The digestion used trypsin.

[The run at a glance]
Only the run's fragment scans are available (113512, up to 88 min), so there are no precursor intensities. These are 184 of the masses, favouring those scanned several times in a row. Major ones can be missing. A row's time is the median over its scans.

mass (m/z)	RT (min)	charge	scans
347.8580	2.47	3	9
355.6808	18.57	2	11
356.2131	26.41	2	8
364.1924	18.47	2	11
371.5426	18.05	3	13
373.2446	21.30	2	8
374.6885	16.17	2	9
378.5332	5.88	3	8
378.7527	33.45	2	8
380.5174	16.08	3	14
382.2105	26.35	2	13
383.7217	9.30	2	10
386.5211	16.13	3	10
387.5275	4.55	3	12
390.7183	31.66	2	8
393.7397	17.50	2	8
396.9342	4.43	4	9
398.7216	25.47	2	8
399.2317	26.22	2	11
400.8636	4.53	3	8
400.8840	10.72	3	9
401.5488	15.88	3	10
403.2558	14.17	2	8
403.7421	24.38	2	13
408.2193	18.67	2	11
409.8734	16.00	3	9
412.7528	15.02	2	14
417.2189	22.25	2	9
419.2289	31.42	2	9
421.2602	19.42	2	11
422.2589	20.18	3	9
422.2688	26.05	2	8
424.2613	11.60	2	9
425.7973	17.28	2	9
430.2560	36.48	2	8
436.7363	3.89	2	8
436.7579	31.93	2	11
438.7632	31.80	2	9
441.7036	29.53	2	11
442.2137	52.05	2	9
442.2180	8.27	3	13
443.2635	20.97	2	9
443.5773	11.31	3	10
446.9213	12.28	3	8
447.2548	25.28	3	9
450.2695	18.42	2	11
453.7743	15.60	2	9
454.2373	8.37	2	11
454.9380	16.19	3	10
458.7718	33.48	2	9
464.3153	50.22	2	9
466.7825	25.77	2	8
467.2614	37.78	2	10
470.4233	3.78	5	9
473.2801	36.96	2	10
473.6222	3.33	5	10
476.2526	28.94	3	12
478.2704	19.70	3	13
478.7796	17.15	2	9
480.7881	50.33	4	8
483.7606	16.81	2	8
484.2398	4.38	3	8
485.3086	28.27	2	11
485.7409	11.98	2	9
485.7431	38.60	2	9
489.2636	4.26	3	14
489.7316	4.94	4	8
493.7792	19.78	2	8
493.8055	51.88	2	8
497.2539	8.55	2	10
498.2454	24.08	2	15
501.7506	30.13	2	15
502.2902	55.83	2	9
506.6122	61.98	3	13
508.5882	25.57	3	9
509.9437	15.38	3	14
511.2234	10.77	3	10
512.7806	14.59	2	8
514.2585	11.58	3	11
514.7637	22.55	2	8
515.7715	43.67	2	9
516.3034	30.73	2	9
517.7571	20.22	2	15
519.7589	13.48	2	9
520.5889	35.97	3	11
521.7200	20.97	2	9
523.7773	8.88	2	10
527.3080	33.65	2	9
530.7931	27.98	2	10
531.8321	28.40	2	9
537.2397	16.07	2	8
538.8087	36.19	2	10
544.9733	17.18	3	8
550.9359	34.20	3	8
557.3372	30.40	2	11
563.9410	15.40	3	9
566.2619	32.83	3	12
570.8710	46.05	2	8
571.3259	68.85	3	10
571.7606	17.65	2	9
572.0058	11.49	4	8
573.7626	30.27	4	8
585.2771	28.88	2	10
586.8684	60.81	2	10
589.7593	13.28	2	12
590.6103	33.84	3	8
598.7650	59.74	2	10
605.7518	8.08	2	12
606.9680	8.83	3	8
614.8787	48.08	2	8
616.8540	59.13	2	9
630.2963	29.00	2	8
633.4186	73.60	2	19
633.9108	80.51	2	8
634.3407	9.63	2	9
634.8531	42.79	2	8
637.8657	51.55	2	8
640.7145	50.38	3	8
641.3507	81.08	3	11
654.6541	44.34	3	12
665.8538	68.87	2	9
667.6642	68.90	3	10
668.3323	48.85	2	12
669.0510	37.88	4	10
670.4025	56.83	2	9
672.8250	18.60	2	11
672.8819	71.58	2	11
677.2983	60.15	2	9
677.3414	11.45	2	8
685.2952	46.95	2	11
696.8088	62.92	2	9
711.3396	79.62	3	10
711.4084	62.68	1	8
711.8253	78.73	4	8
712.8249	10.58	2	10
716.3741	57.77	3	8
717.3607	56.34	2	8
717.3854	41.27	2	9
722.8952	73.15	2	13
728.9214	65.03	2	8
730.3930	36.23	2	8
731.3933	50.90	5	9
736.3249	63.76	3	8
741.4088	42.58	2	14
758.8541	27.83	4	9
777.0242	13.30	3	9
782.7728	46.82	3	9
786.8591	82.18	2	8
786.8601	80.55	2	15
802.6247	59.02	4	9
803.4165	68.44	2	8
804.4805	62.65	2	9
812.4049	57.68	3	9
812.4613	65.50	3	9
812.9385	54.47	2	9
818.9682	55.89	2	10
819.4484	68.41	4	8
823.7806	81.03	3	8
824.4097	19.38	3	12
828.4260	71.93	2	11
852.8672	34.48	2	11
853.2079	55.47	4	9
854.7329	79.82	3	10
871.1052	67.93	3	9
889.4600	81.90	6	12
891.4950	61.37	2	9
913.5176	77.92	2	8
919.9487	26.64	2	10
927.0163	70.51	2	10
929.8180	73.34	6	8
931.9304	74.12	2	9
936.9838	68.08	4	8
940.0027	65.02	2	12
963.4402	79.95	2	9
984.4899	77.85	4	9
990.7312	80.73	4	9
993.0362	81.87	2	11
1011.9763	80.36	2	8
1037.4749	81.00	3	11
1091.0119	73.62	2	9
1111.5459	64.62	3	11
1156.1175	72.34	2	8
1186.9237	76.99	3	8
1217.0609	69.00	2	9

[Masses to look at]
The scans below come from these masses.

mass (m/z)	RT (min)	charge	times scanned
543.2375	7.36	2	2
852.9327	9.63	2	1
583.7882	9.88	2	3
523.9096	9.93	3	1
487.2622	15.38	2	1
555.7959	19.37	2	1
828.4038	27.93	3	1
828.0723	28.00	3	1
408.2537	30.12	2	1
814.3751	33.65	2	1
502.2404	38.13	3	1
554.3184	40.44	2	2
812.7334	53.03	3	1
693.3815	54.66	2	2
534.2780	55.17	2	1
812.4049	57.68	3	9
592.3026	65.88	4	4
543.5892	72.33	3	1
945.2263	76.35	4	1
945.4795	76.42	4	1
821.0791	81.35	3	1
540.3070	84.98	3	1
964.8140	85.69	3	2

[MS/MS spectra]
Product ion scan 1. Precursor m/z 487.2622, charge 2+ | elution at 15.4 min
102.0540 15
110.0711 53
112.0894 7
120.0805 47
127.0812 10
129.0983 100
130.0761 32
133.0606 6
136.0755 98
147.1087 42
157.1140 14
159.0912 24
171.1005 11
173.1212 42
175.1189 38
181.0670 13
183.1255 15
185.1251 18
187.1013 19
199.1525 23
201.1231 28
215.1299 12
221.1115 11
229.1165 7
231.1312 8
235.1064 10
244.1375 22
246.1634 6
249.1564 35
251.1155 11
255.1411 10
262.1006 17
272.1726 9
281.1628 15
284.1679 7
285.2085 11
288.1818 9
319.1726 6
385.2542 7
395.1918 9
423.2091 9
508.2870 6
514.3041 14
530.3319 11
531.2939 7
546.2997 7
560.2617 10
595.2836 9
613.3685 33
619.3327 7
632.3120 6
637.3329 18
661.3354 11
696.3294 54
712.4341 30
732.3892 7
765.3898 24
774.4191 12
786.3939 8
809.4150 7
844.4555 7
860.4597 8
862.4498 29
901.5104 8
Possible peptides:
- NM(ox)VVEIPR - 0.90
Ions assigned: y_1 at 175.12; y_2 at 272.17; y_3 at 385.25; y_4 at 514.30; y_5 at 613.37; y_6 at 712.43; y_2-NH3 at 255.14; immonium E at 102.05

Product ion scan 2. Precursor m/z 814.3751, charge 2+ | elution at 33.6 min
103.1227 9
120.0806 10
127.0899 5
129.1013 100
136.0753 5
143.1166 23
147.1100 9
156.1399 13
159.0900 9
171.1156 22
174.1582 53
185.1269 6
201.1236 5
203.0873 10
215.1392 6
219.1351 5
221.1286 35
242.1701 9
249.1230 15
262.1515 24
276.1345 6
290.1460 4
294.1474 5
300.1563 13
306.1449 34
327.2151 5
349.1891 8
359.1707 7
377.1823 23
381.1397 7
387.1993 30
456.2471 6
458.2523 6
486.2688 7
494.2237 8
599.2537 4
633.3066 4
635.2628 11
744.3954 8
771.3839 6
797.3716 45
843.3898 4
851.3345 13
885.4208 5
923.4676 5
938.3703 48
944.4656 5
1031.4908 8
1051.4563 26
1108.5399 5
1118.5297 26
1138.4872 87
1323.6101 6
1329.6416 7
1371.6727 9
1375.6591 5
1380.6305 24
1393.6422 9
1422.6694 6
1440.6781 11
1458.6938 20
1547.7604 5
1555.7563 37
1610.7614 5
Possible peptides:
- TFGAISLSTDEEDSR - 0.98
Ions assigned: y_2 at 262.15; y_5 at 635.26; y_7 at 851.33; y_8 at 938.37; y_9 at 1051.46; y_10 at 1138.49; b_2 at 249.12; b_3 at 306.14; b_4 at 377.18; b_4-H2O at 359.17; a_2 at 221.13; a_4 at 349.19; int. FGA at 276.13; immonium F at 120.08

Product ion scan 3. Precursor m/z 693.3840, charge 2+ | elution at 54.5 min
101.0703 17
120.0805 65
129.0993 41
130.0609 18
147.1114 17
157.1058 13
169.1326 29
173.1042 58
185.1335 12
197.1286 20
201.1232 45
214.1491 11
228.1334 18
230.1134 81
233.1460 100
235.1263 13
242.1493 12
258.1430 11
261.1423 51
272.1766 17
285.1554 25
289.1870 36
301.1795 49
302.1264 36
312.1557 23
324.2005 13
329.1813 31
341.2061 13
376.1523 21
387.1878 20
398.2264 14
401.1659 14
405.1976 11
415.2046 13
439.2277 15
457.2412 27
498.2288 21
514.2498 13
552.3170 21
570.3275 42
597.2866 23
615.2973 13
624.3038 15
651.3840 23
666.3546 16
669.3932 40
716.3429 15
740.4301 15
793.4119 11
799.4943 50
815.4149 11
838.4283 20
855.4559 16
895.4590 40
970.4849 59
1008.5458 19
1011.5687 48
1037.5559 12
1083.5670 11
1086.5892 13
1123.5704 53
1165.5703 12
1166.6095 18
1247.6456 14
Possible peptides:
- FLNPDPLLLTDK - 0.50
Ions assigned: y_1 at 147.11; y_7 at 799.49; y_9 at 1011.57; immonium F at 120.08

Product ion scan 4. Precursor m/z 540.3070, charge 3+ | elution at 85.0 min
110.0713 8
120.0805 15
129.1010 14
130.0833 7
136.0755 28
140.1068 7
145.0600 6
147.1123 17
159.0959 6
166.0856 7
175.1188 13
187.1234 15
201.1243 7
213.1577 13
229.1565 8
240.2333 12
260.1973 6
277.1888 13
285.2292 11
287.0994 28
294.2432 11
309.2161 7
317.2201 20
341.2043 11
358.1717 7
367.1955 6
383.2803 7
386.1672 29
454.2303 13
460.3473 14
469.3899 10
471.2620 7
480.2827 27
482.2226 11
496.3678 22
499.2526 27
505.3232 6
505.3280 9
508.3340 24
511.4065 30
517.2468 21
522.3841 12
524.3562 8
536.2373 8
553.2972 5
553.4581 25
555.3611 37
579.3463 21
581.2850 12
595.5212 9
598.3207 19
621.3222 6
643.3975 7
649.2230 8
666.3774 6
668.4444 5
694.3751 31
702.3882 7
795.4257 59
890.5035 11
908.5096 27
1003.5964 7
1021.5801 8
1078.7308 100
Possible peptides:
- DGNVLVILTDVYGIK - 0.99
Ions assigned: y_1 at 147.11; y_2 at 260.20; y_3 at 317.22; y_4 at 480.28; y_5 at 579.35; y_6 at 694.38; y_7 at 795.43; y_8 at 908.51; b_3 at 287.10; b_4 at 386.17; b_5 at 499.25; b_6 at 598.32; y_1-H2O at 129.10; y_8-H2O at 890.50; b_5-NH3 at 482.22; a_2 at 145.06; a_4 at 358.17; immonium Y at 136.08

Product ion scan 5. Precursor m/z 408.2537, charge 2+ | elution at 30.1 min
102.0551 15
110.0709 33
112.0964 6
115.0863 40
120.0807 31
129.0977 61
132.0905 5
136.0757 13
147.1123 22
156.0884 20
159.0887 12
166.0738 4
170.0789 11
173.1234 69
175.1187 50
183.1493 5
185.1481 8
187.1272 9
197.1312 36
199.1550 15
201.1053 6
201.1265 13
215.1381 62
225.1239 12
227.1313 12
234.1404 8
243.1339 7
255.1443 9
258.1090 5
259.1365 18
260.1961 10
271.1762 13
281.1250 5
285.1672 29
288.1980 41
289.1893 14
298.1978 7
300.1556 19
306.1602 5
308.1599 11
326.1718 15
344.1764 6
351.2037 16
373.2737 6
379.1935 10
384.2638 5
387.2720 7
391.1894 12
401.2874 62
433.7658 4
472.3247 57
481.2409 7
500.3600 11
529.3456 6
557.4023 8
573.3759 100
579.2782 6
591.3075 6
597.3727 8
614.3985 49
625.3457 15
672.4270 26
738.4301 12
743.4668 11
Possible peptides:
- ELTALLR - 0.90
Ions assigned: y_1 at 175.12; y_3 at 401.29; y_4 at 472.32; y_5 at 573.38; b_2 at 243.13; y_2-NH3 at 271.18; y_3-NH3 at 384.26; b_2-H2O at 225.12; b_3-H2O at 326.17; a_1 at 102.06; a_2 at 215.14

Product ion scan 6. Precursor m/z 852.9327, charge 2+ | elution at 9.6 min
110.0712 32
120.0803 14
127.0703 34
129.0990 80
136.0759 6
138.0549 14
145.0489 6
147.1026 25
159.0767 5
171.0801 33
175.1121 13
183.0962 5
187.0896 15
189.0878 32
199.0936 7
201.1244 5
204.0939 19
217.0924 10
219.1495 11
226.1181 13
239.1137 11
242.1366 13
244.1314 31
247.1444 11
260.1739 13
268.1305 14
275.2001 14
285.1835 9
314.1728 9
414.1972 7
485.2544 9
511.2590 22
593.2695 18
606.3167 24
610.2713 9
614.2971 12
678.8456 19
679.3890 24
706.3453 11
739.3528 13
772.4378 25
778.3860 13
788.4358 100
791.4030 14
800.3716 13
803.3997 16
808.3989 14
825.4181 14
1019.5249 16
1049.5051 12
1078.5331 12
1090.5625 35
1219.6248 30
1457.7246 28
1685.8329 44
Possible peptides:
- VFTHEADLSGVTGDKK with an M+1 precursor - 0.85
Ions assigned: y_10 at 1019.52; y_11 at 1090.56; y_12 at 1219.62; y_13^2 at 678.85; y_14 at 1457.72; b_2 at 247.14; b_4 at 485.25; b_5 at 614.30; b_7 at 800.37; b_14-H2O^2 at 706.35; a_2 at 219.15; int. SGV-H2O at 226.12; int. SGV at 244.13; immonium H at 110.07; immonium F at 120.08

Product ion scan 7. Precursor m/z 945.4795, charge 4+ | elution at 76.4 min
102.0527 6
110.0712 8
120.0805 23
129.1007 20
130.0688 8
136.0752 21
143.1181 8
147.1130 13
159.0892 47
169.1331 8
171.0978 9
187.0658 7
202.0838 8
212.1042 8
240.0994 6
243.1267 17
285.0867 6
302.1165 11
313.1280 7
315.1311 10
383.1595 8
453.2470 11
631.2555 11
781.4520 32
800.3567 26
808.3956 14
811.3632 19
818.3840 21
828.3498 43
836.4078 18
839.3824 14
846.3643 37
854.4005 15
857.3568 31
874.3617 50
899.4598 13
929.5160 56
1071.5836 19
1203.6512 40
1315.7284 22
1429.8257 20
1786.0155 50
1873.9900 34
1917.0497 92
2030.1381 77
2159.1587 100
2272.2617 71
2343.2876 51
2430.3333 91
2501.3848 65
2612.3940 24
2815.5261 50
Possible peptides:
- GSWDGQYGLGEQASALEIMN(deam)QLLIHERPPPLTEK - 0.70
- GSWDGQYGLGEQASALEIMNQ(deam)LLIHERPPPLTEK - 0.10
- GSWDGQYGLGEQASALEIMNQLLIHERPPPLTEK with an M+1 precursor - 0.05
Ions assigned, assuming the first: y_1 at 147.11; y_7 at 781.45; y_10 at 1203.65; y_12 at 1429.83; y_15 at 1786.02; y_16 at 1917.05; y_17 at 2030.14; y_18 at 2159.16; y_19 at 2272.26; y_20 at 2343.29; y_21 at 2430.33; y_22 at 2501.38; y_25 at 2815.53; b_6 at 631.26; y_2-NH3^2 at 130.07; y_18-NH3^2 at 1071.58; y_23-NH3 at 2612.39; b_3-H2O at 313.13; int. WD at 302.12; int. GEQ at 315.13; immonium H at 110.07; immonium Y at 136.08; immonium W at 159.09

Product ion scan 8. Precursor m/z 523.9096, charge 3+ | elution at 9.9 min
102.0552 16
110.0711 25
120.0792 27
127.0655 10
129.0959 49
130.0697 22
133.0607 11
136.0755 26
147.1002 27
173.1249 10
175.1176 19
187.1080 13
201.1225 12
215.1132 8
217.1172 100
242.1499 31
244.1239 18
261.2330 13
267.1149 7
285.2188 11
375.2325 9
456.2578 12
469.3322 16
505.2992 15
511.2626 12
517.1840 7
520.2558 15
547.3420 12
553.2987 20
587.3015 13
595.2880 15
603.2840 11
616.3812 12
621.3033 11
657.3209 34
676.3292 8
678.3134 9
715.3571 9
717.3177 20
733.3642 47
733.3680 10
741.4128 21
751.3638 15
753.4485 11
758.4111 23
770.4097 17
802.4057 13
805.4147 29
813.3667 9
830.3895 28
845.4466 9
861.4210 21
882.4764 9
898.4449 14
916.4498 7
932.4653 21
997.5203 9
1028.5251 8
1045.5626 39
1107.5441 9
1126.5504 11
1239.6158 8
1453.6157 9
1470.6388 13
Possible peptides: unassigned

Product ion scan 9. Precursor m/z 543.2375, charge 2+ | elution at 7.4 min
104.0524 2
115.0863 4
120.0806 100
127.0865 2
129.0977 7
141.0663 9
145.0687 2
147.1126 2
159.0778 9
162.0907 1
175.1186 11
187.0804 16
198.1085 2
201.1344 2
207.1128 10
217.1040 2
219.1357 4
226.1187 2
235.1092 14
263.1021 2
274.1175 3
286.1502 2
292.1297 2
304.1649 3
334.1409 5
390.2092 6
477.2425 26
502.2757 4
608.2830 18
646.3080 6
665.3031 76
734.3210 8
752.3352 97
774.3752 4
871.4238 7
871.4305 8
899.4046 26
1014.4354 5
Possible peptides:
- ADFSGMSSQR - 0.99
Ions assigned: y_1 at 175.12; y_3 at 390.21; y_4 at 477.24; y_5 at 608.28; y_6 at 665.30; y_7 at 752.34; y_8 at 899.40; y_9 at 1014.44; b_3 at 334.14; y_2-NH3 at 286.15; y_7-H2O at 734.32; a_2 at 159.08; int. FS-CO at 207.11; int. FS at 235.11; int. DF at 263.10; int. FSG-H2O at 274.12; int. FSG at 292.13; immonium M at 104.05; immonium F at 120.08

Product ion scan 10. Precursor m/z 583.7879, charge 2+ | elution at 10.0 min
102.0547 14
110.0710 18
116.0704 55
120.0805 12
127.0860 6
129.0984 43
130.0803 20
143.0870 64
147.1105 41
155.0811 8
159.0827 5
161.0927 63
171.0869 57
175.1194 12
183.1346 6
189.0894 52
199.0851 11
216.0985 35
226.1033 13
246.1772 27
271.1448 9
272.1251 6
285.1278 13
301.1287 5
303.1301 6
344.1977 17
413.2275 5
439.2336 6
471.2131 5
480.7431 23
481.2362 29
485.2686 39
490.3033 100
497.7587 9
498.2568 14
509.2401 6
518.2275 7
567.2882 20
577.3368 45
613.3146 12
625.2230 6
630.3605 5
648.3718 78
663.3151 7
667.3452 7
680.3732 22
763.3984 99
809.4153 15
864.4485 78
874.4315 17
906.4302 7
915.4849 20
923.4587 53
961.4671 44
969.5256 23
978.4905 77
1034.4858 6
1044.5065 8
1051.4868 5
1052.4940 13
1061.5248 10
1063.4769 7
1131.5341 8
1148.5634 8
Possible peptides:
- STNTDASPFVK - 0.99
Ions assigned: y_1 at 147.11; y_4 at 490.30; y_5 at 577.34; y_6 at 648.37; y_7 at 763.40; y_8 at 864.45; y_9 at 978.49; b_2 at 189.09; b_3 at 303.13; y_6-H2O at 630.36; y_9-NH3 at 961.47; y_9-H2O^2 at 480.74; y_9-NH3^2 at 481.24; y_10-H2O at 1061.52; a_2 at 161.09; int. TN at 216.10; int. PFV at 344.20; immonium F at 120.08

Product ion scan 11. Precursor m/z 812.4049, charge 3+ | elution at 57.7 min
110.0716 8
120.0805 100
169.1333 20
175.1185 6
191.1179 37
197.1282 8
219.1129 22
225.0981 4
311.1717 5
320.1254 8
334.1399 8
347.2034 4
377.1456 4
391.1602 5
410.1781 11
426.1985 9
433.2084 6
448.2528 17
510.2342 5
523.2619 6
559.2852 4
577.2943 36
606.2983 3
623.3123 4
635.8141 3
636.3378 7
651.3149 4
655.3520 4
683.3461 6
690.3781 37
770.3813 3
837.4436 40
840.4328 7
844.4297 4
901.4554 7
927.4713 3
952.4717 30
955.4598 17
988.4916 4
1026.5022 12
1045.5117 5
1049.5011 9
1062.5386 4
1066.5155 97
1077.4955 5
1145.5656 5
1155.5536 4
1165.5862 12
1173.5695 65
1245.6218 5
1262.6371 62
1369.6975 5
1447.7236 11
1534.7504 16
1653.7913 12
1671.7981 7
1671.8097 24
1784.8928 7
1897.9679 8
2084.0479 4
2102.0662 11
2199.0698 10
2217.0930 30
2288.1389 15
Possible peptides:
- FADGFLIHSGQPVNDFIETATR - 0.99
Ions assigned: y_1 at 175.12; y_3 at 347.20; y_4 at 448.25; y_5 at 577.29; y_6 at 690.38; y_7 at 837.44; y_8 at 952.47; y_9 at 1066.52; y_10 at 1165.59; y_11 at 1262.64; y_13 at 1447.72; y_14 at 1534.75; y_15 at 1671.81; y_16 at 1784.89; y_17 at 1897.97; y_19 at 2102.07; y_20 at 2217.09; y_21 at 2288.14; b_2 at 219.11; b_3 at 334.14; b_4 at 391.16; b_6 at 651.31; b_8 at 901.46; b_9 at 988.49; b_10 at 1045.51; b_10^2 at 523.26; b_11 at 1173.57; b_12^2 at 635.81; b_13 at 1369.70; y_5-H2O at 559.29; y_11-NH3 at 1245.62; y_11-NH3^2 at 623.31; y_15-H2O at 1653.79; y_19-H2O at 2084.05; y_20-H2O at 2199.07; b_11-H2O at 1155.55; a_2 at 191.12; int. PV-CO at 169.13; int. PV at 197.13; int. HS at 225.10; int. PVN at 311.17; int. DGF at 320.13; int. NDF at 377.15; int. HSGQ at 410.18; int. PVND at 426.20; int. DGFL at 433.21; immonium H at 110.07; immonium F at 120.08

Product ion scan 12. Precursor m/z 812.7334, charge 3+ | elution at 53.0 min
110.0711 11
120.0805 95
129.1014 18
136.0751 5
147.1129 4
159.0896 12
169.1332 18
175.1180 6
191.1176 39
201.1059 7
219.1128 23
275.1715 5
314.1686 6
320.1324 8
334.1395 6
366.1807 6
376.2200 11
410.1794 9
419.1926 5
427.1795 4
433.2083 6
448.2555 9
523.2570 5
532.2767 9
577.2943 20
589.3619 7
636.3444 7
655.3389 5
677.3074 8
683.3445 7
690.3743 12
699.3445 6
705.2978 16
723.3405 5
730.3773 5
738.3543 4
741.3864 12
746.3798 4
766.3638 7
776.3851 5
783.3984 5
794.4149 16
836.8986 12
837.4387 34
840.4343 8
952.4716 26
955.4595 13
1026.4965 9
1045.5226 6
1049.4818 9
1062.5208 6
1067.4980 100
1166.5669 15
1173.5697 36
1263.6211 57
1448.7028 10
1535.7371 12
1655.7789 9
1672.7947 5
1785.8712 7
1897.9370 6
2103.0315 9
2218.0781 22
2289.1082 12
Compared with scan 11, this peptide measures about 0.99 Da heavier. Shared peaks include scan 11's b_10^2, b_11, y_1, y_4, y_5, y_6, y_7 and y_8. Shifted by that mass: scan 11's y_9 to 1067.50, y_10 to 1166.57, y_11 to 1263.62, y_13 to 1448.70, y_14 to 1535.74.
Possible peptides:
- FADGFLIHSGQPVN(deam)DFIETATR - 0.99
Ions assigned: y_1 at 175.12; y_4 at 448.26; y_5 at 577.29; y_6 at 690.37; y_7 at 837.44; y_8 at 952.47; y_9 at 1067.50; y_10 at 1166.57; y_11 at 1263.62; y_13 at 1448.70; y_14 at 1535.74; y_15 at 1672.79; y_15^2 at 836.90; y_16 at 1785.87; y_19 at 2103.03; y_20 at 2218.08; y_21 at 2289.11; b_2 at 219.11; b_3 at 334.14; b_10^2 at 523.26; b_11 at 1173.57; y_9-H2O at 1049.48; y_15-NH3 at 1655.78; b_7-H2O at 746.38; a_2 at 191.12; int. HSGQ at 410.18; int. PVN(deam)D at 427.18; int. DGFL at 433.21; immonium H at 110.07; immonium F at 120.08

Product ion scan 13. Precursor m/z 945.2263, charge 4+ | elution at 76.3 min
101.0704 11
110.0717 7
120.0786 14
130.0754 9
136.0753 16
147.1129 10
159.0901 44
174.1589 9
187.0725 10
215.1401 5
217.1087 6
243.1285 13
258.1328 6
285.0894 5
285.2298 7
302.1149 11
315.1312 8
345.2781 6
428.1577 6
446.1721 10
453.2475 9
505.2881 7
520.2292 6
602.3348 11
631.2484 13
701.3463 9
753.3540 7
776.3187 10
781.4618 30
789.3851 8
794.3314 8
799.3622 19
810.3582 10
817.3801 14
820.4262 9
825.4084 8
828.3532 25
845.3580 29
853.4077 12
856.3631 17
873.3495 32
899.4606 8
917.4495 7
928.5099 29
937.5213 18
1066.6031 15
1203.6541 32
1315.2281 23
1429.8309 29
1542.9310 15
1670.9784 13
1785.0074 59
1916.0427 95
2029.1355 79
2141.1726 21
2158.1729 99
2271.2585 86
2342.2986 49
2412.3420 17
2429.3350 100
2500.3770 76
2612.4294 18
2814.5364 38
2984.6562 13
Possible peptides:
- GSWDGQYGLGEQASALEIMNQLLIHERPPPLTEK - 0.99
Ions assigned: y_1 at 147.11; y_7 at 781.46; y_9 at 1066.60; y_10 at 1203.65; y_10^2 at 602.33; y_12 at 1429.83; y_13 at 1542.93; y_14 at 1670.98; y_15 at 1785.01; y_16 at 1916.04; y_17 at 2029.14; y_18 at 2158.17; y_19 at 2271.26; y_20 at 2342.30; y_21 at 2429.34; y_22 at 2500.38; y_25 at 2814.54; y_27 at 2984.66; b_4 at 446.17; b_6 at 631.25; y_18-NH3 at 2141.17; y_21-NH3 at 2412.34; b_4-H2O at 428.16; b_7-H2O at 776.32; int. GE at 187.07; int. LT at 215.14; int. WD at 302.11; int. GEQ at 315.13; immonium Q at 101.07; immonium H at 110.07; immonium Y at 136.08; immonium W at 159.09

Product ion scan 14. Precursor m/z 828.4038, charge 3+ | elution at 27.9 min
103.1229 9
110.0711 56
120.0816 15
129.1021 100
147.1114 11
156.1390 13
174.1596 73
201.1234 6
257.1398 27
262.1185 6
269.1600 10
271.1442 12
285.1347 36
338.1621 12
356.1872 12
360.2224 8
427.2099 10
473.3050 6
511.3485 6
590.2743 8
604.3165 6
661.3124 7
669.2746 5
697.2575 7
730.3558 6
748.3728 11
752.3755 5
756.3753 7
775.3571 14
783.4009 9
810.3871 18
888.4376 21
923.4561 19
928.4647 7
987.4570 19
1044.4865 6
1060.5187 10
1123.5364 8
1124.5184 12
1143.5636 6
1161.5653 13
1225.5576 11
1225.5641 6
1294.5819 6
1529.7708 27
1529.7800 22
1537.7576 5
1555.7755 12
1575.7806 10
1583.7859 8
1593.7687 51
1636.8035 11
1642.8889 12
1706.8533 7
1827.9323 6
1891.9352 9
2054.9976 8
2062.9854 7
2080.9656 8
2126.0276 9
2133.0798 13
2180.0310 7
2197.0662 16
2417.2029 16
Possible peptides:
- HFAAYANLPGTITHGM(ox)YSSATVR with an M+2 precursor - 0.99
Ions assigned: y_7 at 783.40; y_9 at 987.46; y_10 at 1124.52; y_11 at 1225.56; y_15 at 1593.77; y_16 at 1706.85; y_18 at 1891.94; y_19 at 2055.00; y_20 at 2126.03; y_21 at 2197.07; b_2 at 285.13; b_4 at 427.21; b_5 at 590.27; b_6 at 661.31; b_7 at 775.36; b_8 at 888.44; b_11 at 1143.56; y_9-CH4SO at 923.46; y_10-CH4SO at 1060.52; y_11-CH4SO at 1161.57; y_15-CH4SO at 1529.77; y_18-CH4SO at 1827.93; y_21-CH4SO at 2133.08; y_21-NH3 at 2180.03; b_3-H2O at 338.16; a_2 at 257.14; immonium H at 110.07; immonium F at 120.08

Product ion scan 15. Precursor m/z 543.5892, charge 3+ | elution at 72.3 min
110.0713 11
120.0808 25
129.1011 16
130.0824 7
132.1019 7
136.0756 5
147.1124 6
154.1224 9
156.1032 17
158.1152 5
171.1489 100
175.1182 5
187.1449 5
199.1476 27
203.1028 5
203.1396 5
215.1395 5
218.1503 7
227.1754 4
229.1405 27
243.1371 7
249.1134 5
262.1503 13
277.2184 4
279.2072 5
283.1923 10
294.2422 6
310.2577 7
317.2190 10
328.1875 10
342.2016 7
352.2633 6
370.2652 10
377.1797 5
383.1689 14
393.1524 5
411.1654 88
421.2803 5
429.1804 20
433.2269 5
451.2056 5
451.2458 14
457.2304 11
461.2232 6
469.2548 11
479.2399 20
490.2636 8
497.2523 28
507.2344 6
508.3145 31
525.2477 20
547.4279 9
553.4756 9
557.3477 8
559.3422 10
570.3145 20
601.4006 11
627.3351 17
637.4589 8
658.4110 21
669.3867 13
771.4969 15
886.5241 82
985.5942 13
Possible peptides:
- TFGAISLSTDEEDSR with an M+1 precursor - 0.55
Ions assigned: y_1 at 175.12; y_2 at 262.15; b_4 at 377.18; b_5 at 490.26; immonium F at 120.08

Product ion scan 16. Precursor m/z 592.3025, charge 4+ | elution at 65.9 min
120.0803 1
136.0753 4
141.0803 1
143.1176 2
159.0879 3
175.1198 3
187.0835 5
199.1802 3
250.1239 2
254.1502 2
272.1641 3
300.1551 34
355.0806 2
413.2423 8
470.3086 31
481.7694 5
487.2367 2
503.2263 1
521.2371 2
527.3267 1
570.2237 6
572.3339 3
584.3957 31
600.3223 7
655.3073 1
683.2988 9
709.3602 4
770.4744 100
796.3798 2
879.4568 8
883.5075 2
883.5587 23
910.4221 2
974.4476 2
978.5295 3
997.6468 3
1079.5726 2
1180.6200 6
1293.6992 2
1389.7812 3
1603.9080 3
Possible peptides:
- THDTDILNYLTTVGLFDDGKK - 0.90
Ions assigned: y_6 at 709.36; y_8 at 879.46; y_9 at 978.53; y_10 at 1079.57; y_11 at 1180.62; y_12 at 1293.70; b_5 at 570.22; b_6 at 683.30; b_7 at 796.38; b_8 at 910.42; a_6 at 655.31; immonium F at 120.08; immonium Y at 136.08

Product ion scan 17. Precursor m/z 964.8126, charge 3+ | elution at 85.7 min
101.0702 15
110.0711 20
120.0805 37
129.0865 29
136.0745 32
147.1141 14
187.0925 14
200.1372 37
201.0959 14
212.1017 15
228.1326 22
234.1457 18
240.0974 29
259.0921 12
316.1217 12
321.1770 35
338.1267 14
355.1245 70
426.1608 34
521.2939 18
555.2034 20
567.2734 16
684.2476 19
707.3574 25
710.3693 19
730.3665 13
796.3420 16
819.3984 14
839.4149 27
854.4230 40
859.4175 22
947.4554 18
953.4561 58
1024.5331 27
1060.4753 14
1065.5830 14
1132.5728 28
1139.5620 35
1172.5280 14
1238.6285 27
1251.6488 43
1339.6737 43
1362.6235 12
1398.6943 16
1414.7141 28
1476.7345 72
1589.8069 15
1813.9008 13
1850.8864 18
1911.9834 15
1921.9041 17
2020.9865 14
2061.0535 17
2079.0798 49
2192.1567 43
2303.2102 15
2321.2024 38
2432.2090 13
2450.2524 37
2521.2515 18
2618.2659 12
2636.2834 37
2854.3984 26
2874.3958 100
Possible peptides:
- QQDAEELFTQLLHTVDAVFGESLSSK - 0.99
Ions assigned: y_1 at 147.11; y_2 at 234.15; y_3 at 321.18; y_5 at 521.29; y_7 at 707.36; y_8 at 854.42; y_10 at 1024.53; y_11 at 1139.56; y_12 at 1238.63; y_13 at 1339.67; y_14 at 1476.73; y_15 at 1589.81; y_19 at 2079.08; y_20 at 2192.16; y_21 at 2321.20; y_22 at 2450.25; y_24 at 2636.28; y_14-NH3^2 at 730.37; y_19-H2O at 2061.05; y_21-H2O at 2303.21; b_2-NH3 at 240.10; b_3-NH3 at 355.12; b_4-NH3 at 426.16; b_5-NH3 at 555.20; b_6-NH3 at 684.25; b_7-H2O at 796.34; b_10-H2O at 1172.53; b_12-H2O at 1398.69; b_14-NH3^2 at 819.40; b_16-H2O at 1850.89; b_18-H2O at 2020.99; a_1 at 101.07; int. EE at 259.09; immonium H at 110.07; immonium F at 120.08

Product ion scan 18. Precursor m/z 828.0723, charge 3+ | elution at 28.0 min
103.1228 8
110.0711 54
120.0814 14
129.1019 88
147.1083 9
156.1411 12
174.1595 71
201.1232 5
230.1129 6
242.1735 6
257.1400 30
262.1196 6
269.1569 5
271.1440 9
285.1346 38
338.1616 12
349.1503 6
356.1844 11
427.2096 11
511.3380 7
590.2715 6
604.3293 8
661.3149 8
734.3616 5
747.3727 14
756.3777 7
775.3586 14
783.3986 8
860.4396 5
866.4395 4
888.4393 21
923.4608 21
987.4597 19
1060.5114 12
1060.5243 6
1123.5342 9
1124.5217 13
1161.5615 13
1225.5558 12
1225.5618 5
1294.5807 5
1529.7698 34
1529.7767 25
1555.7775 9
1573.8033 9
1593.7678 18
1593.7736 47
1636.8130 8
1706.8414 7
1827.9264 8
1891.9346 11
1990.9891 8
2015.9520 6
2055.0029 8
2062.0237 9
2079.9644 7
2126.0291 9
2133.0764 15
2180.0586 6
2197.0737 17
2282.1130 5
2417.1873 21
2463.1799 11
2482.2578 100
Possible peptides:
- HFAAYANLPGTITHGM(ox)YSSATVR with an M+1 precursor - 0.99
Ions assigned: y_7 at 783.40; y_9 at 987.46; y_10 at 1124.52; y_11 at 1225.56; y_15 at 1593.77; y_16 at 1706.84; y_18 at 1891.93; y_19 at 2055.00; y_20 at 2126.03; y_21 at 2197.07; b_2 at 285.13; b_4 at 427.21; b_5 at 590.27; b_6 at 661.31; b_7 at 775.36; b_8 at 888.44; y_8-CH4SO at 866.44; y_9-CH4SO at 923.46; y_10-CH4SO at 1060.52; y_11-CH4SO at 1161.56; y_15-CH4SO at 1529.77; y_18-CH4SO at 1827.93; y_19-CH4SO at 1990.99; y_21-CH4SO at 2133.08; y_21-NH3 at 2180.06; b_3-H2O at 338.16; a_2 at 257.14; a_8 at 860.44; int. YAN at 349.15; immonium H at 110.07; immonium F at 120.08

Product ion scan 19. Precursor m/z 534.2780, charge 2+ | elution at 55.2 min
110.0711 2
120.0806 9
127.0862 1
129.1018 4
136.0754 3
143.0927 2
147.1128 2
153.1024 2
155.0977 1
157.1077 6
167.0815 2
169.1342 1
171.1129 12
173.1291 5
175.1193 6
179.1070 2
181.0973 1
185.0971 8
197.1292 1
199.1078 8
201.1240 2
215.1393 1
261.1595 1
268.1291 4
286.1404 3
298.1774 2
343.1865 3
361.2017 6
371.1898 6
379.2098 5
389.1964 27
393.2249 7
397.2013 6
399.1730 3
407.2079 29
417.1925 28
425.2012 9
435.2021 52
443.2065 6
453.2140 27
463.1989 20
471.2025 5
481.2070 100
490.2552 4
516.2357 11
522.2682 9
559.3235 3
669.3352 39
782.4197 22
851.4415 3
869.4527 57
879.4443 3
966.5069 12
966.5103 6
Possible peptides:
- TPSLFEAFR - 0.99
Ions assigned: y_1 at 175.12; y_3 at 393.22; y_4 at 522.27; y_5 at 669.34; y_6 at 782.42; y_7 at 869.45; y_8 at 966.51; b_2 at 199.11; b_3 at 286.14; y_1-H2O at 157.11; y_7-H2O at 851.44; b_2-H2O at 181.10; b_3-H2O at 268.13; a_2 at 171.11; int. PSL at 298.18; immonium F at 120.08

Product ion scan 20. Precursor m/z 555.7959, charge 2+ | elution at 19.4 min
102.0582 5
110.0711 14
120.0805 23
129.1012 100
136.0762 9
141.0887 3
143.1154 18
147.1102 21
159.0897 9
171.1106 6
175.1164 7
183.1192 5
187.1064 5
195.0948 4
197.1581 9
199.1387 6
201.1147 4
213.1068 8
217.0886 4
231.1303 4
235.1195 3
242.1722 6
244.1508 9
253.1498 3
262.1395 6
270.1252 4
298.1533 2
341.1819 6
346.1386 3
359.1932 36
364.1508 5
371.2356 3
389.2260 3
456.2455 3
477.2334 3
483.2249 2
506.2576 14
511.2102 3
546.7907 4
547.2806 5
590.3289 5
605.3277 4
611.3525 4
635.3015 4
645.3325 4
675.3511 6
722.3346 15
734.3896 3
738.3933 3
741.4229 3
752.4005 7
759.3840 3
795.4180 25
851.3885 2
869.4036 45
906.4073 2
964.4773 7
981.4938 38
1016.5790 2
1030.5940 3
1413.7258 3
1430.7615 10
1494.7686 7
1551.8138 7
Possible peptides:
- KLFSEFPDK - 0.99
Ions assigned: y_1 at 147.11; y_2 at 262.14; y_3 at 359.19; y_4 at 506.26; y_5 at 635.30; y_6 at 722.33; y_7 at 869.40; b_5 at 605.33; b_6 at 752.40; b_8 at 964.48; y_1-H2O at 129.10; y_3-H2O at 341.18; y_7-H2O at 851.39; b_6-H2O at 734.39; prec-H2O^2 at 546.79; prec-NH3^2 at 547.28; int. FSE-H2O at 346.14; int. FSE at 364.15; int. LFSE at 477.23; immonium F at 120.08

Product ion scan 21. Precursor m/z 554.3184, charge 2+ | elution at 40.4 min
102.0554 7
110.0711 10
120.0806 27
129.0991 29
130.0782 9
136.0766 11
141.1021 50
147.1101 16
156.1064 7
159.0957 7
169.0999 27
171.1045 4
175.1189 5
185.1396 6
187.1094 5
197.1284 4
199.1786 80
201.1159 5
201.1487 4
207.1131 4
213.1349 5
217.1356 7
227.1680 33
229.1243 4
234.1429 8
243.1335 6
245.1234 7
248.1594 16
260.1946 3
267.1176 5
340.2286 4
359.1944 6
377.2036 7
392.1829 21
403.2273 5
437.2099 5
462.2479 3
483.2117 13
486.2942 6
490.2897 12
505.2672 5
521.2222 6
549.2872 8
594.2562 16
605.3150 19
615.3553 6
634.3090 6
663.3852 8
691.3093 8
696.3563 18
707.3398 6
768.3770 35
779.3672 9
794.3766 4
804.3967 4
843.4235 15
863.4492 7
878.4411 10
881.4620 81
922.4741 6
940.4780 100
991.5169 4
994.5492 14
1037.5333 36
Possible peptides:
- IILYDLETK - 0.99
Ions assigned: y_1 at 147.11; y_2 at 248.16; y_3 at 377.20; y_4 at 490.29; y_5 at 605.32; y_6 at 768.38; y_7 at 881.46; y_8 at 994.55; y_3-H2O at 359.19; y_7-H2O at 863.45; a_2 at 199.18; int. LYD at 392.18; int. ILYD at 505.27; int. YDLE at 521.22; immonium E at 102.06; immonium Y at 136.08
Further peaks fit a co-eluting peptide: APPFFSDISK, 2+, precursor 554.79. Ions: y_2 at 234.14; y_5 at 549.29; y_6 at 696.36; y_7 at 843.42; y_8 at 940.48; y_9 at 1037.53

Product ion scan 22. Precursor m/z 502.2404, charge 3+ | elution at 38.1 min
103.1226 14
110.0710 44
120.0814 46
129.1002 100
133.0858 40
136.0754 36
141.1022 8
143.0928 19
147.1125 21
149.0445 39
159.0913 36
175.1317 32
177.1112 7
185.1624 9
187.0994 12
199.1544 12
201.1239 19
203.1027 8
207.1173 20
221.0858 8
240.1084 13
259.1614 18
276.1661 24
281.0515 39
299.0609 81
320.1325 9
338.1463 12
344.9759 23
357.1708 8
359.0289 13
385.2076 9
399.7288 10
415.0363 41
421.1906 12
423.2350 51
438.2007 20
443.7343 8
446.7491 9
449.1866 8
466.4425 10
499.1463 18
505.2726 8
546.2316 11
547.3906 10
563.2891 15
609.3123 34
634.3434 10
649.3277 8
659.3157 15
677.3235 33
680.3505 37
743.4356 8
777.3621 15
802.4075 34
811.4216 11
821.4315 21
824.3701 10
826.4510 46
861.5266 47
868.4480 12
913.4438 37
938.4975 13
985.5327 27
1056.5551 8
Possible peptides:
- EAHPELM(ox)AWFTR with an M+1 precursor - 0.99
Ions assigned: y_2 at 276.17; y_3 at 423.24; y_4 at 609.31; y_5 at 680.35; b_3 at 338.15; b_6 at 677.32; b_3-H2O at 320.13; b_5-H2O at 546.23; b_6-H2O at 659.32; a_6 at 649.33; immonium H at 110.07; immonium F at 120.08; immonium W at 159.09

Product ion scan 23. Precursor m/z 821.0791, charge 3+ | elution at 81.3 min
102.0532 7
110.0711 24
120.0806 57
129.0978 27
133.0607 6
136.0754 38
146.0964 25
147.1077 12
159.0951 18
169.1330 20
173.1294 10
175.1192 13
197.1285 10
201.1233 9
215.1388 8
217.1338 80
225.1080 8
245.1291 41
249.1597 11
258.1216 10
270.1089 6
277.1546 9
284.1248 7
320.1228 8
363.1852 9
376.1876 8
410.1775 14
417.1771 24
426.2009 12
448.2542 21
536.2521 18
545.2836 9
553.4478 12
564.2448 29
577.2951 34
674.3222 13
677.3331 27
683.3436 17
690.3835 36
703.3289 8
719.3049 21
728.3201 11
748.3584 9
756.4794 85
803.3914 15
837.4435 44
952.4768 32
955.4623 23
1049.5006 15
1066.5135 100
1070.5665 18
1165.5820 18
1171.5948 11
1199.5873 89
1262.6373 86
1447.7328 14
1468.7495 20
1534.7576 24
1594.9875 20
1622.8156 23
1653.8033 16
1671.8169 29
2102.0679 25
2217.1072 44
Against scan 11, the neutral mass is about 26.02 Da heavier. Recurring here: scan 11's y_9, y_10, y_11, y_13, y_14, y_15, y_19 and y_20. Moved by the same mass: scan 11's b_2 to 245.13, b_4 to 417.18, b_6 to 677.33, b_11 to 1199.59.
Possible peptides:
- (+26)-FADGFLIHSGQPVNDFIETATR - 0.85
Ions assigned: y_1 at 175.12; y_4 at 448.25; y_5 at 577.30; y_6 at 690.38; y_7 at 837.44; y_8 at 952.48; y_9 at 1066.51; y_10 at 1165.58; y_11 at 1262.64; y_13 at 1447.73; y_14 at 1534.76; y_15 at 1671.82; y_19 at 2102.07; y_20 at 2217.11; b_2 at 245.13; b_4 at 417.18; b_5 at 564.24; b_6 at 677.33; b_11 at 1199.59; y_9-NH3 at 1049.50; y_15-H2O at 1653.80; a_1 at 146.10; a_2 at 217.13; a_5 at 536.25; a_11 at 1171.59; int. PV-CO at 169.13; int. PV at 197.13; int. DGF at 320.12; int. DFI at 376.19; int. HSGQ at 410.18; int. PVND at 426.20; immonium H at 110.07; immonium F at 120.08

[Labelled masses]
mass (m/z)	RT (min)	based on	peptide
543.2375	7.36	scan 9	ADFSGMSSQR
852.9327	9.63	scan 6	VFTHEADLSGVTGDKK with an M+1 precursor
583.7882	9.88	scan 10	STNTDASPFVK
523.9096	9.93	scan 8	no label
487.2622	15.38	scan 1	NM(ox)VVEIPR
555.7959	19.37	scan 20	KLFSEFPDK
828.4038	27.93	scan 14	HFAAYANLPGTITHGM(ox)YSSATVR with an M+2 precursor
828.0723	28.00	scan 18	HFAAYANLPGTITHGM(ox)YSSATVR with an M+1 precursor
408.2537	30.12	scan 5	ELTALLR
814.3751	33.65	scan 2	TFGAISLSTDEEDSR
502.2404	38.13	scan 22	EAHPELM(ox)AWFTR with an M+1 precursor
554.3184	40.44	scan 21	IILYDLETK
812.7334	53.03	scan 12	FADGFLIHSGQPVN(deam)DFIETATR
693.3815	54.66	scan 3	FLNPDPLLLTDK (uncertain)
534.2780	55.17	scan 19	TPSLFEAFR
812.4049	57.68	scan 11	FADGFLIHSGQPVNDFIETATR
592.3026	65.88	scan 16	THDTDILNYLTTVGLFDDGKK
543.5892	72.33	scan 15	TFGAISLSTDEEDSR with an M+1 precursor (uncertain)
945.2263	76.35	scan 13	GSWDGQYGLGEQASALEIMNQLLIHERPPPLTEK
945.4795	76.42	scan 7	GSWDGQYGLGEQASALEIMN(deam)QLLIHERPPPLTEK (modification uncertain)
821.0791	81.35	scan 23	(+26)-FADGFLIHSGQPVNDFIETATR
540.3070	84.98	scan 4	DGNVLVILTDVYGIK
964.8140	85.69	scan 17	QQDAEELFTQLLHTVDAVFGESLSSK